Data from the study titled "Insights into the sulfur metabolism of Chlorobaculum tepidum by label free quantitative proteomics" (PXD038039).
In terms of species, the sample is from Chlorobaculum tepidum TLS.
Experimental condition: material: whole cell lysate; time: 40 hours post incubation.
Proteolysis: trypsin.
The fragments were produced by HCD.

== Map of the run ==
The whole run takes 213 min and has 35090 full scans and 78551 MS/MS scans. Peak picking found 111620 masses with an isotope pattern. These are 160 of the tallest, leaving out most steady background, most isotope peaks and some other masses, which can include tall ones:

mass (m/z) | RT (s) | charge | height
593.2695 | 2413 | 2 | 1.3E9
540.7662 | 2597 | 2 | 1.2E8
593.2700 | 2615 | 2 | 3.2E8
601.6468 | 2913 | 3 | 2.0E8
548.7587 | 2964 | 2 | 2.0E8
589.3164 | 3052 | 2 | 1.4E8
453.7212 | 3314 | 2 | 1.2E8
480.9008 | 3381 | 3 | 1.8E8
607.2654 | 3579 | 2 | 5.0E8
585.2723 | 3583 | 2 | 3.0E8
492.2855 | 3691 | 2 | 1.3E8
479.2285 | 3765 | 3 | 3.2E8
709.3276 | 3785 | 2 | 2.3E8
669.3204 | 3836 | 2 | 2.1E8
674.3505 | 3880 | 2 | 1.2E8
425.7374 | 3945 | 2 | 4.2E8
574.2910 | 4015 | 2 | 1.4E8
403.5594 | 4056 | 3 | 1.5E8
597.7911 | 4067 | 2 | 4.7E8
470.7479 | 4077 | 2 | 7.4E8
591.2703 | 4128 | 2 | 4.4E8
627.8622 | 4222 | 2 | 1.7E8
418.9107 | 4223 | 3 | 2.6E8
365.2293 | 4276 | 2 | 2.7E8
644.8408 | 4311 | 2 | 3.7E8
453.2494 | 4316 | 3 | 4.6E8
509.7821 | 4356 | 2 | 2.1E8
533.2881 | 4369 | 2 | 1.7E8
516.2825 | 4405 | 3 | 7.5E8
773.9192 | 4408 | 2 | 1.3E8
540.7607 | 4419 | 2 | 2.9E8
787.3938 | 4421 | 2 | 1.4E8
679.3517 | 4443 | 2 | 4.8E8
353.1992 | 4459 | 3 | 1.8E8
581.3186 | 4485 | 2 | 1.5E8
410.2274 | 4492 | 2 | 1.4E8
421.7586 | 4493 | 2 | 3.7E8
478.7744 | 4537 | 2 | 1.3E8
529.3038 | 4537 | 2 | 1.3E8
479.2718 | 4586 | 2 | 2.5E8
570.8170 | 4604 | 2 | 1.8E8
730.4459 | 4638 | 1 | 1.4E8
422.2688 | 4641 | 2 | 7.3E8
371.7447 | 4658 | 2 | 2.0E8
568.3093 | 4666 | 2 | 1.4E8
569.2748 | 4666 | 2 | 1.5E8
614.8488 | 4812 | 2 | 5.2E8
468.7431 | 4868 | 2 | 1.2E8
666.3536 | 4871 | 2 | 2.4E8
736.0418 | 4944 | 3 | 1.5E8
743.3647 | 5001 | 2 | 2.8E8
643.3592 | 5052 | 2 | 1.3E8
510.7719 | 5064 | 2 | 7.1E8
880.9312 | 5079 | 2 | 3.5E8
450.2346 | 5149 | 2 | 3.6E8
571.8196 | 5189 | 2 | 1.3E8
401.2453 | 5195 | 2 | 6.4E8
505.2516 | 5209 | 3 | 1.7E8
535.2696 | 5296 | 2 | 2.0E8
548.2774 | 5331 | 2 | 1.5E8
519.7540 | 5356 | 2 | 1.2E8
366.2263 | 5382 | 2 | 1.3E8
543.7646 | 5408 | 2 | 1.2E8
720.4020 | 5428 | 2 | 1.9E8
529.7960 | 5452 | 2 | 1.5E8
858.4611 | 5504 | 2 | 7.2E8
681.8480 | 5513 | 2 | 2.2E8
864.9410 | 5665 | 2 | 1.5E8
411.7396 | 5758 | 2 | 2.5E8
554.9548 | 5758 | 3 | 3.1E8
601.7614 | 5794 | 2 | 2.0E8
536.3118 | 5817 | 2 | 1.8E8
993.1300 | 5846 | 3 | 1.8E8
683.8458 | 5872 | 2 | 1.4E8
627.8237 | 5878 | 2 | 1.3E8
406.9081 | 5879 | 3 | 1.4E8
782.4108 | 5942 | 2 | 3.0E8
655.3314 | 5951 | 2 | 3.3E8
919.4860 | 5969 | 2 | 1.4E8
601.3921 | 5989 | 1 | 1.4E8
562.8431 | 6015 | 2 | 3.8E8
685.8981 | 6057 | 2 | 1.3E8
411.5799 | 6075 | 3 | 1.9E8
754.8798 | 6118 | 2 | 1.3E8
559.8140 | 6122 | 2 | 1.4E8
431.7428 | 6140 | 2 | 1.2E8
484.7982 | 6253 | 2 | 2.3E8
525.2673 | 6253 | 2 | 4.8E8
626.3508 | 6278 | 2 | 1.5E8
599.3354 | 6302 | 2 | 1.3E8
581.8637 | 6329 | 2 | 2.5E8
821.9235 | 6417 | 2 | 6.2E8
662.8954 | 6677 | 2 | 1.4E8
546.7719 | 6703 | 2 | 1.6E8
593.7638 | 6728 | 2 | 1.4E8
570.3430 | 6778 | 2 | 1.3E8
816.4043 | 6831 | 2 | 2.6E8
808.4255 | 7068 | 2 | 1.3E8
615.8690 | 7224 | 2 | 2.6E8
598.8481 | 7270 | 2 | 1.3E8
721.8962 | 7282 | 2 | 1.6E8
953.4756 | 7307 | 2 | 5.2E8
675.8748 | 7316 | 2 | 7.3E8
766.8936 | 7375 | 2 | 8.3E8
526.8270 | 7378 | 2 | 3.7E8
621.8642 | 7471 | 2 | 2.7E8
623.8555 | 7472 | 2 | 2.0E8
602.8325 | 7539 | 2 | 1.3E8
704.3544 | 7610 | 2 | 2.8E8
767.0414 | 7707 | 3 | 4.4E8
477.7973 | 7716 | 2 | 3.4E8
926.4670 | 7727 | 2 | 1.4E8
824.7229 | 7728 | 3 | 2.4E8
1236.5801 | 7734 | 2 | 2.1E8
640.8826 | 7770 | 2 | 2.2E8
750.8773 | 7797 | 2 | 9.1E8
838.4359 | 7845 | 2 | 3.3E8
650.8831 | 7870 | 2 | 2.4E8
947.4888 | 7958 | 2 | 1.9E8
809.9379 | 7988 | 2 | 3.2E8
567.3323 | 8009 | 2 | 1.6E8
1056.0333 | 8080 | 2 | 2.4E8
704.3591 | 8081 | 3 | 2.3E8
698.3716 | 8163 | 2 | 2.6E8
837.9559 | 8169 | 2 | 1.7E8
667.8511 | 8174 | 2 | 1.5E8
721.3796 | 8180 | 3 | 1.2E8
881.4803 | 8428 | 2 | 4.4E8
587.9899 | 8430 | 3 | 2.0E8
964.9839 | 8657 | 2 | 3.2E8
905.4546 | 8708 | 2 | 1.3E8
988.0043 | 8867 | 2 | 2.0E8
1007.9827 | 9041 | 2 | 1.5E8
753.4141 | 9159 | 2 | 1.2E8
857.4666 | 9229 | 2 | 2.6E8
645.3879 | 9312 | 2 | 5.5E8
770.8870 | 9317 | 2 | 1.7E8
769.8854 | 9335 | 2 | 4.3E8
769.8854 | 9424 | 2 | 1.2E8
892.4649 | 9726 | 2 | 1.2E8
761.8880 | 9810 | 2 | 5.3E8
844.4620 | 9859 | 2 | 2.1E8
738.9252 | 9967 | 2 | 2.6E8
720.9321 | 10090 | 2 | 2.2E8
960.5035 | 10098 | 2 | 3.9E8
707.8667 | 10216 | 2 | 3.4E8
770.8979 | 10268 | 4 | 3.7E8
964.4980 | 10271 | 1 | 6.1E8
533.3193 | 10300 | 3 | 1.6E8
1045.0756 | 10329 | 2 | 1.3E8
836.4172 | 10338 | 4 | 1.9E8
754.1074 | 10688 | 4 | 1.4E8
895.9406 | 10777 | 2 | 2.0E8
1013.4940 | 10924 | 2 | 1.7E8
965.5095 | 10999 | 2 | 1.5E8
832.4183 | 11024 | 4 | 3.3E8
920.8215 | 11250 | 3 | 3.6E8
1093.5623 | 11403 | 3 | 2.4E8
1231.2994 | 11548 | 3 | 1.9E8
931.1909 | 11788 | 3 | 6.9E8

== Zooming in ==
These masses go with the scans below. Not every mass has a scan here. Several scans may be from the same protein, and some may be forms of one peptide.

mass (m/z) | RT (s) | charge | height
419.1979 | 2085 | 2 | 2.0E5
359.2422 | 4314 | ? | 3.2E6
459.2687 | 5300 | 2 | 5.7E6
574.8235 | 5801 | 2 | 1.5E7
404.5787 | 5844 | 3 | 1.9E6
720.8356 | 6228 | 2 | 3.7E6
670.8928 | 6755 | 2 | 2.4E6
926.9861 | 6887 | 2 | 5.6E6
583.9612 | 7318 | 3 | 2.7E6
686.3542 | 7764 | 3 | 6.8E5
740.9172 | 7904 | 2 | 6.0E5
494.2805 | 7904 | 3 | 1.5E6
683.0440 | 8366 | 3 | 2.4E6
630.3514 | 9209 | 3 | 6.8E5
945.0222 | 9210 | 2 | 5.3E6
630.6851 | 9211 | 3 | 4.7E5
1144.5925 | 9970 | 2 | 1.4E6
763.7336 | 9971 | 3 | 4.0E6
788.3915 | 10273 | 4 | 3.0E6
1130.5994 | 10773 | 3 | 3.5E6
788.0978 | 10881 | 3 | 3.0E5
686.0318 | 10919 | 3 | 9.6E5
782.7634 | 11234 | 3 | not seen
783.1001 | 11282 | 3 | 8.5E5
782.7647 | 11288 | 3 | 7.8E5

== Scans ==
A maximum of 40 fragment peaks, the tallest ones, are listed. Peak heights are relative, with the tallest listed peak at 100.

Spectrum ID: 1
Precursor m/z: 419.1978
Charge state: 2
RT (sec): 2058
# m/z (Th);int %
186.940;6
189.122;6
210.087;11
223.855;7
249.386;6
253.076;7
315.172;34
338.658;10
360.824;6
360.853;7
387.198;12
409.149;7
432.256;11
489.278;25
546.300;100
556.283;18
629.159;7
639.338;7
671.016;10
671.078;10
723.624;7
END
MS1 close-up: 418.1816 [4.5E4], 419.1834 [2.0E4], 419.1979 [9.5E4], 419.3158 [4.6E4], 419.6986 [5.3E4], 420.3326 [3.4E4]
Match: unassigned

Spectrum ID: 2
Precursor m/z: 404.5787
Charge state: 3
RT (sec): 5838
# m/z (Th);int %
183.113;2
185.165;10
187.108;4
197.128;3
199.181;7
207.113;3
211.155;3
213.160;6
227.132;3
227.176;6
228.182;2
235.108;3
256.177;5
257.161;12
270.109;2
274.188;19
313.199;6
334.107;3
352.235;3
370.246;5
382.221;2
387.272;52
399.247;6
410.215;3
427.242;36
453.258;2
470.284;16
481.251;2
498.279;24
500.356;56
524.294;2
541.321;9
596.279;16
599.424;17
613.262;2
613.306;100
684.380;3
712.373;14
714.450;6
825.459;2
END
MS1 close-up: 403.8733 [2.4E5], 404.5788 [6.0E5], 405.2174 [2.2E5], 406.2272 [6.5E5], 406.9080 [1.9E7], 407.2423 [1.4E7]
Match: RVGNADVLLVR (near certain, 99%)
From: Chlorophyllide reductase, BchY subunit (bchY, Q8KBG1)
Peak identities: 274.188 is y2; 387.272 is y3; 500.356 is y4; 599.424 is y5; 714.450 is y6; 256.177 is b2; 313.199 is b3; 427.242 is b4; 498.279 is b5; 613.306 is b6; 712.373 is b7; 825.459 is b8; 257.161 is y2-NH3; 370.246 is y3-NH3; 410.215 is b4-NH3; 481.251 is b5-NH3; 596.279 is b6-NH3; 228.182 is a2; 399.247 is a4; 470.284 is a5; 684.380 is a7; 185.165 is internal-VL-CO; 199.181 is internal-LL-CO; 213.160 is internal-VL; 227.176 is internal-LL

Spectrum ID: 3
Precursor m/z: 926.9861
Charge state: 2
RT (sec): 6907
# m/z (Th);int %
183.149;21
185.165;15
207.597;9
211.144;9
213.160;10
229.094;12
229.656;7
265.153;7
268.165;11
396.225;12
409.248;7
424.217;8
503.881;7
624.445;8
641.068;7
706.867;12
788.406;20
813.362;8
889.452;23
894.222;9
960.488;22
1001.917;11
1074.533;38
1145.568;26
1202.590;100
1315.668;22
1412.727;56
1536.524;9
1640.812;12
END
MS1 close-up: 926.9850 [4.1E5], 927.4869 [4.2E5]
Match: IVGGNPIGANATGQWIER (near certain, 99%)
From: Chlorophyllide reductase, BchY subunit (bchY, Q8KBG1)
Peak identities: 788.406 is y6; 889.452 is y7; 960.488 is y8; 1074.533 is y9; 1145.568 is y10; 1202.590 is y11; 1315.668 is y12; 1412.727 is y13; 706.867 is y13²⁺; 1640.812 is y16; 213.160 is b2; 424.217 is b5-NH3; 185.165 is a2; 183.149 is internal-PI-CO; 211.144 is internal-PI; 229.094 is internal-GGN; 268.165 is internal-PIG

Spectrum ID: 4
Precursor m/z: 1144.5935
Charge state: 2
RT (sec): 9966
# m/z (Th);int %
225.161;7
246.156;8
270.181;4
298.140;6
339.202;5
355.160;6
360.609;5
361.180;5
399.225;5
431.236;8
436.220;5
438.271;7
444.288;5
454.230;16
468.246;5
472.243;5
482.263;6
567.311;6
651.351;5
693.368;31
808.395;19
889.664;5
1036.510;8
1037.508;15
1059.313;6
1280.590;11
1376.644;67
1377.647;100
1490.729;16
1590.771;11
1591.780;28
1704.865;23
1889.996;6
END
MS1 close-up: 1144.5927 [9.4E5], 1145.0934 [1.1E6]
Match: IGVESVITLPGADLDDYVQAGR (very likely, 90%)
From: Chlorophyllide reductase, BchY subunit (bchY, Q8KBG1)
Peak identities: 431.236 is y4; 693.368 is y6; 808.395 is y7; 1036.510 is y9; 1376.644 is y13; 1590.771 is y15; 270.181 is b3; 399.225 is b4; 468.246 is b5-H2O; 567.311 is b6-H2O; 339.202 is internal-LPGA; 454.230 is internal-PGADL; 1377.647 is y13 iso1

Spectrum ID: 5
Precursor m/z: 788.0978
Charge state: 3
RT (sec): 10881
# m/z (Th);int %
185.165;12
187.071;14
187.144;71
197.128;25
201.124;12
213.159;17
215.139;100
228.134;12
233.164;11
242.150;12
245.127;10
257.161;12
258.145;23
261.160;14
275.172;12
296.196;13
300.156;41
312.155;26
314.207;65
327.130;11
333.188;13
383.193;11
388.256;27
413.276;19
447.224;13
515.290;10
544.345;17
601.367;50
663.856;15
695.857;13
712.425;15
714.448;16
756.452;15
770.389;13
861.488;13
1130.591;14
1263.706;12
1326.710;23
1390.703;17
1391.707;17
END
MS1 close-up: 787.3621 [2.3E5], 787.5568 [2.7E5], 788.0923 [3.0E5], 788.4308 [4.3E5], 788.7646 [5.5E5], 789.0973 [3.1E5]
Match: TLVVLGEIFPVDAM[Oxidation]M[Oxidation]IGGVLQK (near certain, 99%)
From: Chlorophyllide reductase, BchY subunit (bchY, Q8KBG1)
Peak identities: 275.172 is y2; 388.256 is y3; 544.345 is y5; 601.367 is y6; 714.448 is y7; 861.488 is y8; 1390.703 is y13; 695.857 is y13²⁺; 215.139 is b2; 314.207 is b3; 413.276 is b4; 712.425 is b7; 257.161 is y2-H2O; 258.145 is y2-NH3; 1130.591 is y11-CH4SO; 1326.710 is y13-CH4SO; 663.856 is y13-CH4SO²⁺; 197.128 is b2-H2O; 296.196 is b3-H2O; 187.144 is a2; 185.165 is internal-LV-CO; 187.071 is internal-GE; 213.159 is internal-LV; 228.134 is internal-IGG; 233.164 is internal-IF-CO; 242.150 is internal-LQ; 245.127 is internal-FP; 261.160 is internal-IF; 300.156 is internal-LGE; 312.155 is internal-PVD; 383.193 is internal-PVDA; 447.224 is internal-GEIF; 1391.707 is y13 iso1

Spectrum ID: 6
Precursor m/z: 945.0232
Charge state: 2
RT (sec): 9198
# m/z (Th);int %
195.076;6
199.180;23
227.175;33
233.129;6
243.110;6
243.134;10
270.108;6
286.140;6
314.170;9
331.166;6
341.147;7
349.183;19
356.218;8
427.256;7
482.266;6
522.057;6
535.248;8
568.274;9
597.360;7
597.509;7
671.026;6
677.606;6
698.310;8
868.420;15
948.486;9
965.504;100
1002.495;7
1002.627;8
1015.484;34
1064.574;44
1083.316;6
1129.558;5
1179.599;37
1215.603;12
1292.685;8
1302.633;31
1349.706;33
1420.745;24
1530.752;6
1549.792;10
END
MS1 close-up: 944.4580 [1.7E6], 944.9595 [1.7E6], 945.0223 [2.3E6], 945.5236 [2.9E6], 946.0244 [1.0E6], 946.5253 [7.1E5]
Match: LLLEAGLDVPYASTSIAR (very likely, 90%)
From: Chlorophyllide reductase, BchY subunit (bchY, Q8KBG1)
Peak identities: 965.504 is y9; 1064.574 is y10; 1179.599 is y11; 1292.685 is y12; 1349.706 is y13; 1420.745 is y14; 1549.792 is y15; 227.175 is b2; 597.360 is b6; 948.486 is y9-NH3; 199.180 is a2; 243.134 is internal-LE; 286.140 is internal-GLD; 314.170 is internal-LEA; 356.218 is internal-LLE; 427.256 is internal-LLEA
Likely interfering peptide: ETGANISSIFGLYADSSR (2+, m/z 944.46): 349.183 is y3; 535.248 is y5; 698.310 is y6; 868.420 is y8; 1015.484 is y9; 1215.603 is y11; 1302.633 is y12

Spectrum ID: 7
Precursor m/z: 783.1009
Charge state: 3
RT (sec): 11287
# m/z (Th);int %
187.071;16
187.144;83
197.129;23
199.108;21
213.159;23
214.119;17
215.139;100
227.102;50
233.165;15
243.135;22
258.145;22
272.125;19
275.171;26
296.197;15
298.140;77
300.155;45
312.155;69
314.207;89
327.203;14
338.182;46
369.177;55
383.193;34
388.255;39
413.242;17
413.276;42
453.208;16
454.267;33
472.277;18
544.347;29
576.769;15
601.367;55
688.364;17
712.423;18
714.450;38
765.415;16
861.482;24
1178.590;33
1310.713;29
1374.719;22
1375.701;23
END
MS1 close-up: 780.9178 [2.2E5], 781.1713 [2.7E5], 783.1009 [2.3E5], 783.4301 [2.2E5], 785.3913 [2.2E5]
Match: TLVVLGEIFPVDAMM[Oxidation]IGGVLQK via the M+1 peak (very likely, 90%); else TLVVLGEIFPVDAM[Oxidation]MIGGVLQK via the M+1 peak (long shot, 5%)
From: Chlorophyllide reductase, BchY subunit (bchY, Q8KBG1)
Peak identities, taking the likeliest candidate: 275.171 is y2; 388.255 is y3; 544.347 is y5; 601.367 is y6; 714.450 is y7; 861.482 is y8; 1178.590 is y11; 1374.719 is y13; 215.139 is b2; 314.207 is b3; 413.276 is b4; 712.423 is b7; 258.145 is y2-NH3; 1310.713 is y13-CH4SO; 197.129 is b2-H2O; 296.197 is b3-H2O; 187.144 is a2; 187.071 is internal-GE; 213.159 is internal-LV; 214.119 is internal-GGV; 243.135 is internal-EI; 300.155 is internal-LGE; 312.155 is internal-PVD; 327.203 is internal-IGGV; 383.193 is internal-PVDA; 413.242 is internal-LGEI

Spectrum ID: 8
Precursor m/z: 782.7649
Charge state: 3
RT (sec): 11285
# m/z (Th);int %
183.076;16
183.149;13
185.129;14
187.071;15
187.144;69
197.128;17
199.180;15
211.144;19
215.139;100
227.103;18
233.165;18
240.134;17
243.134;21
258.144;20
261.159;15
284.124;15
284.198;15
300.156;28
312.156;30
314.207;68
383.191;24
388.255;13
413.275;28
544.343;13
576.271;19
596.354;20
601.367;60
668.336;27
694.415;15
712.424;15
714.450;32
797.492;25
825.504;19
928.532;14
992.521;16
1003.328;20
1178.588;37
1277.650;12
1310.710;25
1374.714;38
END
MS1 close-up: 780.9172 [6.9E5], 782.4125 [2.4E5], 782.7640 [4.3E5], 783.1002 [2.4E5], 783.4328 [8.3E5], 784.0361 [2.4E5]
Match: TLVVLGEIFPVDAM[Oxidation]MIGGVLQK (toss-up, 50%); else TLVVLGEIFPVDAMM[Oxidation]IGGVLQK (toss-up, 50%)
From: Chlorophyllide reductase, BchY subunit (bchY, Q8KBG1)
Peak identities, taking the likeliest candidate: 388.255 is y3; 544.343 is y5; 601.367 is y6; 714.450 is y7; 992.521 is y9; 1178.588 is y11; 1277.650 is y12; 1374.714 is y13; 215.139 is b2; 314.207 is b3; 413.275 is b4; 712.424 is b7; 825.504 is b8; 258.144 is y2-NH3; 928.532 is y9-CH4SO; 1310.710 is y13-CH4SO; 197.128 is b2-H2O; 694.415 is b7-H2O; 187.144 is a2; 187.071 is internal-GE; 233.165 is internal-IF-CO; 243.134 is internal-EI; 261.159 is internal-IF; 300.156 is internal-LGE; 312.156 is internal-PVD; 383.191 is internal-PVDA

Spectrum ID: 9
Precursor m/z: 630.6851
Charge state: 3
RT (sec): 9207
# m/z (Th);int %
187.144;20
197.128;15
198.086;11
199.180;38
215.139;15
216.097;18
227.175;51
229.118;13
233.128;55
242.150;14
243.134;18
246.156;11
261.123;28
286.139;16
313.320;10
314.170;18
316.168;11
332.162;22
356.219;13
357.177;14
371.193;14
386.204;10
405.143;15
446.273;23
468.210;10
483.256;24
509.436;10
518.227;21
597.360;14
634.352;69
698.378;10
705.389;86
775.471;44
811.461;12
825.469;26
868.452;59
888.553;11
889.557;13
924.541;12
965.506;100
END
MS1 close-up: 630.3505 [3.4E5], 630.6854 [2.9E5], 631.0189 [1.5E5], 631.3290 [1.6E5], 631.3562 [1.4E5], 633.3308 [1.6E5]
Match: LLLEAGLDVPYASTSIAR via the M+1 peak (near certain, 99%)
From: Chlorophyllide reductase, BchY subunit (bchY, Q8KBG1)
Peak identities: 246.156 is y2; 446.273 is y4; 634.352 is y6; 705.389 is y7; 868.452 is y8; 965.506 is y9; 483.256 is y9²⁺; 227.175 is b2; 597.360 is b6; 825.469 is b8; 924.541 is b9; 199.180 is a2; 197.128 is internal-VP; 215.139 is internal-LE-CO; 229.118 is internal-LD; 233.128 is internal-PY-CO; 242.150 is internal-AGL; 243.134 is internal-LE; 261.123 is internal-PY; 286.139 is internal-GLD; 314.170 is internal-LEA; 332.162 is internal-PYA; 356.219 is internal-LLE; 357.177 is internal-AGLD; 371.193 is internal-LEAG

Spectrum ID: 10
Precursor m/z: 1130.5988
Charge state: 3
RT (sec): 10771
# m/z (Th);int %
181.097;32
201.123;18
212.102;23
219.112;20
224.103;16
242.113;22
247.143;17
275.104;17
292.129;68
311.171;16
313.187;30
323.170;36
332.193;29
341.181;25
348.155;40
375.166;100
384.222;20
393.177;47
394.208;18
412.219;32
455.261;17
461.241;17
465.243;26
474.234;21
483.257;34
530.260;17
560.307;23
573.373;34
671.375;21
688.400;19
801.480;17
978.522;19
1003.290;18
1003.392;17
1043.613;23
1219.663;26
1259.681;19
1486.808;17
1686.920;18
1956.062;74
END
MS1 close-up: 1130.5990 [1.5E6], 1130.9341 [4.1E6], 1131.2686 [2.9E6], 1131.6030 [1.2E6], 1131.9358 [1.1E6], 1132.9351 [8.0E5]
Match: YQTVFAELPGSVAAPTASLNLTDELLDKINAK (very likely, 90%)
From: S-adenosylmethionine:tRNA ribosyltransferase-isomerase (queA, Q8KEY7)
Peak identities: 332.193 is y3; 573.373 is y5; 688.400 is y6; 801.480 is y7; 1043.613 is y9; 1259.681 is y11; 1486.808 is y13; 1686.920 is y15; 1956.062 is y18; 978.522 is y18²⁺; 1219.663 is y24²⁺; 292.129 is b2; 393.177 is b3; 201.123 is y2-NH3; 671.375 is y6-NH3; 275.104 is b2-NH3; 375.166 is b3-H2O; 474.234 is b4-H2O; 219.112 is internal-FA; 224.103 is internal-PGS-H2O; 242.113 is internal-PGS; 247.143 is internal-VF; 341.181 is internal-PGSV; 348.155 is internal-FAE; 412.219 is internal-PGSVA; 461.241 is internal-FAEL; 483.257 is internal-PGSVAA

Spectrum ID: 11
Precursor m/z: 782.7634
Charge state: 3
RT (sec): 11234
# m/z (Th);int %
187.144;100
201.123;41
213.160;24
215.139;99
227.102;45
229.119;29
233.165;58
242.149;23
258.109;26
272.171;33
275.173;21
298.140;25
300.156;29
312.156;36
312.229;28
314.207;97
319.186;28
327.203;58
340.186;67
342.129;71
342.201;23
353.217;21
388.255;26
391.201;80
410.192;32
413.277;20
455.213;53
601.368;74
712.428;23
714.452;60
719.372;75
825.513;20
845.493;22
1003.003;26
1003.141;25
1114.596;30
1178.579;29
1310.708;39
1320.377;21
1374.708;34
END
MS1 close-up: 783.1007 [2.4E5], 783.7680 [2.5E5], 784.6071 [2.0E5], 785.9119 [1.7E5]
Relative to scan 5, this peptide measures about 16.00 Da lighter. Recurring here: that scan's b2, b3, b4, b7, y2, y3, y6 and y7. Shifted by that mass: that scan's y8 to 845.493, y13 to 1374.708.
Match: TLVVLGEIFPVDAM[Oxidation]MIGGVLQK (near certain, 98%)
From: Chlorophyllide reductase, BchY subunit (bchY, Q8KBG1)
Peak identities: 275.173 is y2; 388.255 is y3; 601.368 is y6; 714.452 is y7; 845.493 is y8; 1178.579 is y11; 1374.708 is y13; 215.139 is b2; 314.207 is b3; 413.277 is b4; 712.428 is b7; 825.513 is b8; 1310.708 is y13-CH4SO; 1114.596 is y21-NH3²⁺; 187.144 is a2; 300.156 is internal-LGE; 312.156 is internal-PVD; 312.229 is internal-LVV; 327.203 is internal-IGGV

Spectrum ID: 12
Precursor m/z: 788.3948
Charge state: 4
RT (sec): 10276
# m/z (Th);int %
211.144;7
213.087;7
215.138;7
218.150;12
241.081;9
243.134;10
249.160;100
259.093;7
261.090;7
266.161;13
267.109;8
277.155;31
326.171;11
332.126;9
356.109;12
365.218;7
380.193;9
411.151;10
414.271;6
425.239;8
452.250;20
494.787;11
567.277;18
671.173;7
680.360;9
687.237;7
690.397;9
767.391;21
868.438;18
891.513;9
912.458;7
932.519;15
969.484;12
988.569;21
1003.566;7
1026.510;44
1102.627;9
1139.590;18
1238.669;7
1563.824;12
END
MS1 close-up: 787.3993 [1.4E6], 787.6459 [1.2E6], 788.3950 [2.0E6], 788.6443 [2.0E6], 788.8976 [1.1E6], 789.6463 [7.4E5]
Match: YLEEDMEAVLEHKPDLVIGTTSLDSFAK (very likely, 90%)
From: Chlorophyllide reductase, BchY subunit (bchY, Q8KBG1)
Peak identities: 218.150 is y2; 365.218 is y3; 452.250 is y4; 567.277 is y5; 680.360 is y6; 767.391 is y7; 868.438 is y8; 969.484 is y9; 1026.510 is y10; 1139.590 is y11; 1238.669 is y12; 1563.824 is y15; 277.155 is b2; 249.160 is a2; 213.087 is internal-PD; 215.138 is internal-LE-CO; 241.081 is internal-EE-H2O; 243.134 is internal-LE; 259.093 is internal-EE; 261.090 is internal-ME; 266.161 is internal-HK; 267.109 is internal-EH; 326.171 is internal-PDL; 332.126 is internal-MEA; 380.193 is internal-LEH; 425.239 is internal-PDLV

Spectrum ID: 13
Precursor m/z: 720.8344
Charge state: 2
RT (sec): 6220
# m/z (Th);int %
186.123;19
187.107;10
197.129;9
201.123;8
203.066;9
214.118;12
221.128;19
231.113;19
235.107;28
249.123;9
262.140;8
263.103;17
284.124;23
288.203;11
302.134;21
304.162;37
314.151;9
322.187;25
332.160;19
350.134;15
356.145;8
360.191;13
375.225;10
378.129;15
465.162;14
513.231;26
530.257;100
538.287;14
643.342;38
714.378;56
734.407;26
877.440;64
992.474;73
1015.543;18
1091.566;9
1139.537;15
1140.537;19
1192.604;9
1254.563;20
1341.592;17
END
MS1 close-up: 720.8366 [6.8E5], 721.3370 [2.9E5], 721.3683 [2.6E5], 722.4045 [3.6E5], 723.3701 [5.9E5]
Match: VSDFDYALPEER (near certain, 99%)
From: S-adenosylmethionine:tRNA ribosyltransferase-isomerase (queA, Q8KEY7)
Peak identities: 304.162 is y2; 530.257 is y4; 643.342 is y5; 714.378 is y6; 877.440 is y7; 992.474 is y8; 1139.537 is y9; 1254.563 is y10; 1341.592 is y11; 187.107 is b2; 302.134 is b3; 513.231 is y4-NH3; 284.124 is b3-H2O; 203.066 is internal-SD; 235.107 is internal-YA; 263.103 is internal-DF; 350.134 is internal-SDF; 356.145 is internal-PEE; 378.129 is internal-DFD; 465.162 is internal-SDFD; 1140.537 is y9 iso1
Likely interfering peptide: FTTVEEPVYLDK (2+, m/z 720.87): 249.123 is b2; 262.140 is y2; 375.225 is y3; 538.287 is y4; 734.407 is y6; 1091.566 is y9; 1192.604 is y10

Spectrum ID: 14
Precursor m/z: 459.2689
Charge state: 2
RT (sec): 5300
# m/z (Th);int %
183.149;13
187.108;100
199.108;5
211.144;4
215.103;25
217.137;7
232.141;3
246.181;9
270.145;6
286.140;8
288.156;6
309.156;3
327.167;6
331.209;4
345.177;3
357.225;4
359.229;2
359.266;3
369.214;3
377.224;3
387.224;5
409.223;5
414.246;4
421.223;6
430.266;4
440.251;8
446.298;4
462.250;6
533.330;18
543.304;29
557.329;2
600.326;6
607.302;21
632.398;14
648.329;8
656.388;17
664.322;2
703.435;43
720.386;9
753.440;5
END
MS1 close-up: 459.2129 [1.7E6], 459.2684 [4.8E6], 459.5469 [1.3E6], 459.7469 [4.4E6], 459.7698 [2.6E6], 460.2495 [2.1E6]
Match: DVAVSSLVK (near certain, 99%)
From: Chlorophyllide reductase, BchY subunit (bchY, Q8KBG1)
Peak identities: 246.181 is y2; 359.266 is y3; 446.298 is y4; 533.330 is y5; 632.398 is y6; 703.435 is y7; 215.103 is b2; 286.140 is b3; 187.108 is a2; 270.145 is internal-SSL-H2O; 288.156 is internal-SSL; 345.177 is internal-AVSS; 387.224 is internal-VSSL

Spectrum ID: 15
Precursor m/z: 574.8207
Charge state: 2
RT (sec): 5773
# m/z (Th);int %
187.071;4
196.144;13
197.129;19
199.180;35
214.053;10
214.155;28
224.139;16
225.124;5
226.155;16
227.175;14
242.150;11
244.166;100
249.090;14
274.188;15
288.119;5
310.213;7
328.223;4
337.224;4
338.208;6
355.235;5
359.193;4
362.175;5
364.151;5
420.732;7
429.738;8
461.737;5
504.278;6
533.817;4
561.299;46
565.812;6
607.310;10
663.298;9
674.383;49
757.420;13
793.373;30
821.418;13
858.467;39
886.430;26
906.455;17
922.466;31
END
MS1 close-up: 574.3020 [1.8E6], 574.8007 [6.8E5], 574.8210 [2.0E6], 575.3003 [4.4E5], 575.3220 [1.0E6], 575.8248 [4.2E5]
Match: LLTM[Oxidation]LGTEVR (near certain, 99%)
From: Chlorophyllide reductase, BchY subunit (bchY, Q8KBG1)
Peak identities: 274.188 is y2; 504.278 is y4; 561.299 is y5; 674.383 is y6; 821.418 is y7; 922.466 is y8; 461.737 is y8²⁺; 227.175 is b2; 328.223 is b3; 757.420 is y7-CH4SO; 858.467 is y8-CH4SO; 429.738 is y8-CH4SO²⁺; 310.213 is b3-H2O; 199.180 is a2; 565.812 is precursor-H2O²⁺; 288.119 is internal-GTE; 362.175 is internal-LTM[Oxidation]
Likely interfering peptide: QLIGETFDPK (2+, m/z 574.30): 242.150 is b2; 244.166 is y2; 355.235 is b3; 359.193 is y3; 607.310 is y5; 793.373 is y7; 906.455 is y8

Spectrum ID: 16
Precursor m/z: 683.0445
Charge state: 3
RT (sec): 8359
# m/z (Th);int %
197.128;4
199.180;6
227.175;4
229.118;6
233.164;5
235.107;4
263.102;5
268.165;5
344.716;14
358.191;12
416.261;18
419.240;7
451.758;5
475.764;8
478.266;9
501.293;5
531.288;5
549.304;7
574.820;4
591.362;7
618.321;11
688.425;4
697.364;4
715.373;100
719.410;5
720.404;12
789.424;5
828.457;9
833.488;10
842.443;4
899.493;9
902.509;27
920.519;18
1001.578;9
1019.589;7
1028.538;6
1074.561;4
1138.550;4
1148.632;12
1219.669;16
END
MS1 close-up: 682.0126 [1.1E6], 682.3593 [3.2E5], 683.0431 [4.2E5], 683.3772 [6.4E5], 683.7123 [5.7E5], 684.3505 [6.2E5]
Match: LLAHGVELSVEALPSDGIAR (near certain, 99%)
From: S-adenosylmethionine:tRNA ribosyltransferase-isomerase (queA, Q8KEY7)
Peak identities: 416.261 is y4; 531.288 is y5; 618.321 is y6; 715.373 is y7; 358.191 is y7²⁺; 828.457 is y8; 899.493 is y9; 1028.538 is y10; 227.175 is b2; 591.362 is b6; 720.404 is b7; 833.488 is b8; 920.519 is b9; 1019.589 is b10; 1148.632 is b11; 574.820 is b11²⁺; 1219.669 is b12; 697.364 is y7-H2O; 902.509 is b9-H2O; 451.758 is b9-H2O²⁺; 1001.578 is b10-H2O; 501.293 is b10-H2O²⁺; 199.180 is a2; 229.118 is internal-VE

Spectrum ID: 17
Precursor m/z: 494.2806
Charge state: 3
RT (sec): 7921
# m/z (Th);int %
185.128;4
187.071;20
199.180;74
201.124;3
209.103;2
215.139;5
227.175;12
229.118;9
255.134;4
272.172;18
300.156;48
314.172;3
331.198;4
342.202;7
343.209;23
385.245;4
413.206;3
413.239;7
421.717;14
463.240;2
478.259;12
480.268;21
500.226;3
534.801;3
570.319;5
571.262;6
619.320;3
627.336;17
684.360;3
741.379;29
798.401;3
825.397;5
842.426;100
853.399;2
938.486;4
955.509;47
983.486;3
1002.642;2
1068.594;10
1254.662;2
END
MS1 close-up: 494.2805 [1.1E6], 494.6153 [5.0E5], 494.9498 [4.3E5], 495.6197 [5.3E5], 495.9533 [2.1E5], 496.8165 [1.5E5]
Match: IIDALITNFHAPR (near certain, 99%)
From: S-adenosylmethionine:tRNA ribosyltransferase-isomerase (queA, Q8KEY7)
Peak identities: 272.172 is y2; 343.209 is y3; 480.268 is y4; 627.336 is y5; 314.172 is y5²⁺; 741.379 is y6; 842.426 is y7; 421.717 is y7²⁺; 955.509 is y8; 478.259 is y8²⁺; 1068.594 is y9; 534.801 is y9²⁺; 570.319 is y10²⁺; 1254.662 is y11; 227.175 is b2; 342.202 is b3; 413.239 is b4; 463.240 is y4-NH3; 825.397 is y7-NH3; 413.206 is y7-NH3²⁺; 938.486 is y8-NH3; 619.320 is y11-NH3²⁺; 199.180 is a2; 385.245 is a4; 185.128 is internal-AL; 187.071 is internal-DA; 201.124 is internal-ID-CO; 209.103 is internal-HA; 215.139 is internal-IT; 229.118 is internal-ID; 300.156 is internal-IDA; 500.226 is internal-TNFH

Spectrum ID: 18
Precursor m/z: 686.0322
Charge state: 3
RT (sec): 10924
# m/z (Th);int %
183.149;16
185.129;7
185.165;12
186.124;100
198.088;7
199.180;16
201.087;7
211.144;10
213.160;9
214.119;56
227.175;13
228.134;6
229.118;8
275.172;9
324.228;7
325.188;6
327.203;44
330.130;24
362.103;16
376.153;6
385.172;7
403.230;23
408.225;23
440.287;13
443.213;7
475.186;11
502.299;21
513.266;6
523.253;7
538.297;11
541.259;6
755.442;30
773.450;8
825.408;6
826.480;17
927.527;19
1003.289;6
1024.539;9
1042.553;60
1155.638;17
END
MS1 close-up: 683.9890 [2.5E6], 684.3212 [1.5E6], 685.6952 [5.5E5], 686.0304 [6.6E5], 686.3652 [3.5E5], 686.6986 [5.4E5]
Match: unidentified

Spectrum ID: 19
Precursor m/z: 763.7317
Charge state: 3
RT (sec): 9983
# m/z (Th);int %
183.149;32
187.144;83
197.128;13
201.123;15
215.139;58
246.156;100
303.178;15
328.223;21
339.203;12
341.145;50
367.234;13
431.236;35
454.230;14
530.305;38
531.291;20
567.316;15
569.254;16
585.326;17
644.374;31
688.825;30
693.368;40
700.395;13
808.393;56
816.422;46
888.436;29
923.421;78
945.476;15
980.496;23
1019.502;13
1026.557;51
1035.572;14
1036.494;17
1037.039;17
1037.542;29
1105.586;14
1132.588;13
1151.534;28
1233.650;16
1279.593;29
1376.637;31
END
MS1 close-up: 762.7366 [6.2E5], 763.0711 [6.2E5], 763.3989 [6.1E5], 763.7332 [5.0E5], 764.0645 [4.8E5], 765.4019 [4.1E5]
Match: IGVESVITLPGADLDDYVQAGR via the M+1 peak (near certain, 99%)
From: Chlorophyllide reductase, BchY subunit (bchY, Q8KBG1)
Peak identities: 303.178 is y3; 431.236 is y4; 530.305 is y5; 693.368 is y6; 808.393 is y7; 923.421 is y8; 1151.534 is y10; 1279.593 is y12; 1376.637 is y13; 688.825 is y13²⁺; 945.476 is y18²⁺; 585.326 is b6; 567.316 is b6-H2O; 328.223 is internal-ITL; 339.203 is internal-LPGA; 341.145 is internal-PGAD; 454.230 is internal-PGADL; 569.254 is internal-PGADLD

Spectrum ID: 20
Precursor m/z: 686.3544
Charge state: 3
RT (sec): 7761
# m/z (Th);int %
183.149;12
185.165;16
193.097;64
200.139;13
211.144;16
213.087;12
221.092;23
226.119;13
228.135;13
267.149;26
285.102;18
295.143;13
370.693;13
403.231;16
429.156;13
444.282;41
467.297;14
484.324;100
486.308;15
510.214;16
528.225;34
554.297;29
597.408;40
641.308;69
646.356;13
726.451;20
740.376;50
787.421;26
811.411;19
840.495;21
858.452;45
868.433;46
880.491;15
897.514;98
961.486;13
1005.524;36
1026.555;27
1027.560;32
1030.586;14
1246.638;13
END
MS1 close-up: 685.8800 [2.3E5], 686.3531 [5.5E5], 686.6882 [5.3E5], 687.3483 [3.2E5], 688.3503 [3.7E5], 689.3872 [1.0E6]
Match: M[Oxidation]HGSVIVAGYEGNELPLVR (near certain, 99%)
From: Chlorophyllide reductase, BchY subunit (bchY, Q8KBG1)
Peak identities: 484.324 is y4; 597.408 is y5; 726.451 is y6; 840.495 is y7; 897.514 is y8; 1026.555 is y9; 1246.638 is y11; 285.102 is b2; 429.156 is b4; 528.225 is b5; 641.308 is b6; 740.376 is b7; 370.693 is b7²⁺; 811.411 is b8; 868.433 is b9; 467.297 is y4-NH3; 880.491 is y8-NH3; 510.214 is b5-H2O; 183.149 is internal-LP-CO; 211.144 is internal-LP; 228.135 is internal-VAG; 1027.560 is y9 iso1
Likely interfering peptide: GYFFADVEPTVK (2+, m/z 686.84): 221.092 is b2; 444.282 is y4; 787.421 is y7; 858.452 is y8; 1005.524 is y9

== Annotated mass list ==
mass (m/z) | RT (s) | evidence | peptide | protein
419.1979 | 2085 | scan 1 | unknown | -
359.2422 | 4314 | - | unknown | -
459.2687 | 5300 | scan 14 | DVAVSSLVK | bchY
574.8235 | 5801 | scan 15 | LLTM[Oxidation]LGTEVR | bchY
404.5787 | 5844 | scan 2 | RVGNADVLLVR | bchY
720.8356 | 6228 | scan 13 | VSDFDYALPEER | queA
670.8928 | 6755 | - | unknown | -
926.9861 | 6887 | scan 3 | IVGGNPIGANATGQWIER | bchY
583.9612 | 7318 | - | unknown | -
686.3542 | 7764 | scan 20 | M[Oxidation]HGSVIVAGYEGNELPLVR | bchY
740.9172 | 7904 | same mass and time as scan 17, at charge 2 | IIDALITNFHAPR | queA
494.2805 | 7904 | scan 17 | IIDALITNFHAPR | queA
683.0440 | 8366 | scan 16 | LLAHGVELSVEALPSDGIAR | queA
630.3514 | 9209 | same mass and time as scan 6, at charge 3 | LLLEAGLDVPYASTSIAR | bchY
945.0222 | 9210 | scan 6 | LLLEAGLDVPYASTSIAR | bchY
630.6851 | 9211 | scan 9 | LLLEAGLDVPYASTSIAR via the M+1 peak | bchY
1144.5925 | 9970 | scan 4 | IGVESVITLPGADLDDYVQAGR | bchY
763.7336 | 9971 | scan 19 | IGVESVITLPGADLDDYVQAGR via the M+1 peak | bchY
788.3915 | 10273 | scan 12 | YLEEDMEAVLEHKPDLVIGTTSLDSFAK | bchY
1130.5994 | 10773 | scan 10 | YQTVFAELPGSVAAPTASLNLTDELLDKINAK | queA
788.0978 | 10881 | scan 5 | TLVVLGEIFPVDAM[Oxidation]M[Oxidation]IGGVLQK | bchY
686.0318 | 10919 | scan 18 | unknown | -
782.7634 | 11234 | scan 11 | TLVVLGEIFPVDAM[Oxidation]MIGGVLQK | bchY
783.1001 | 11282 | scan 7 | TLVVLGEIFPVDAMM[Oxidation]IGGVLQK via the M+1 peak (site uncertain) | bchY
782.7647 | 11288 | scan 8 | TLVVLGEIFPVDAM[Oxidation]MIGGVLQK (site uncertain) | bchY

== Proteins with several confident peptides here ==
- Scans 2, 3, 4, 5, 6, 7, 8, 9, 11, 12, 14, 15, 19 and 20: 9 peptides of Chlorophyllide reductase, BchY subunit (bchY, Q8KBG1). These scans cover residues 105-115, 129-137, 150-193, 218-235, 269-305, 315-324 and 328-355 of its 407 residues.
- Scans 10, 13, 16 and 17: 4 peptides of S-adenosylmethionine:tRNA ribosyltransferase-isomerase (queA, Q8KEY7). These scans cover residues 3-14, 105-124, 160-191 and 288-300 of its 340 residues.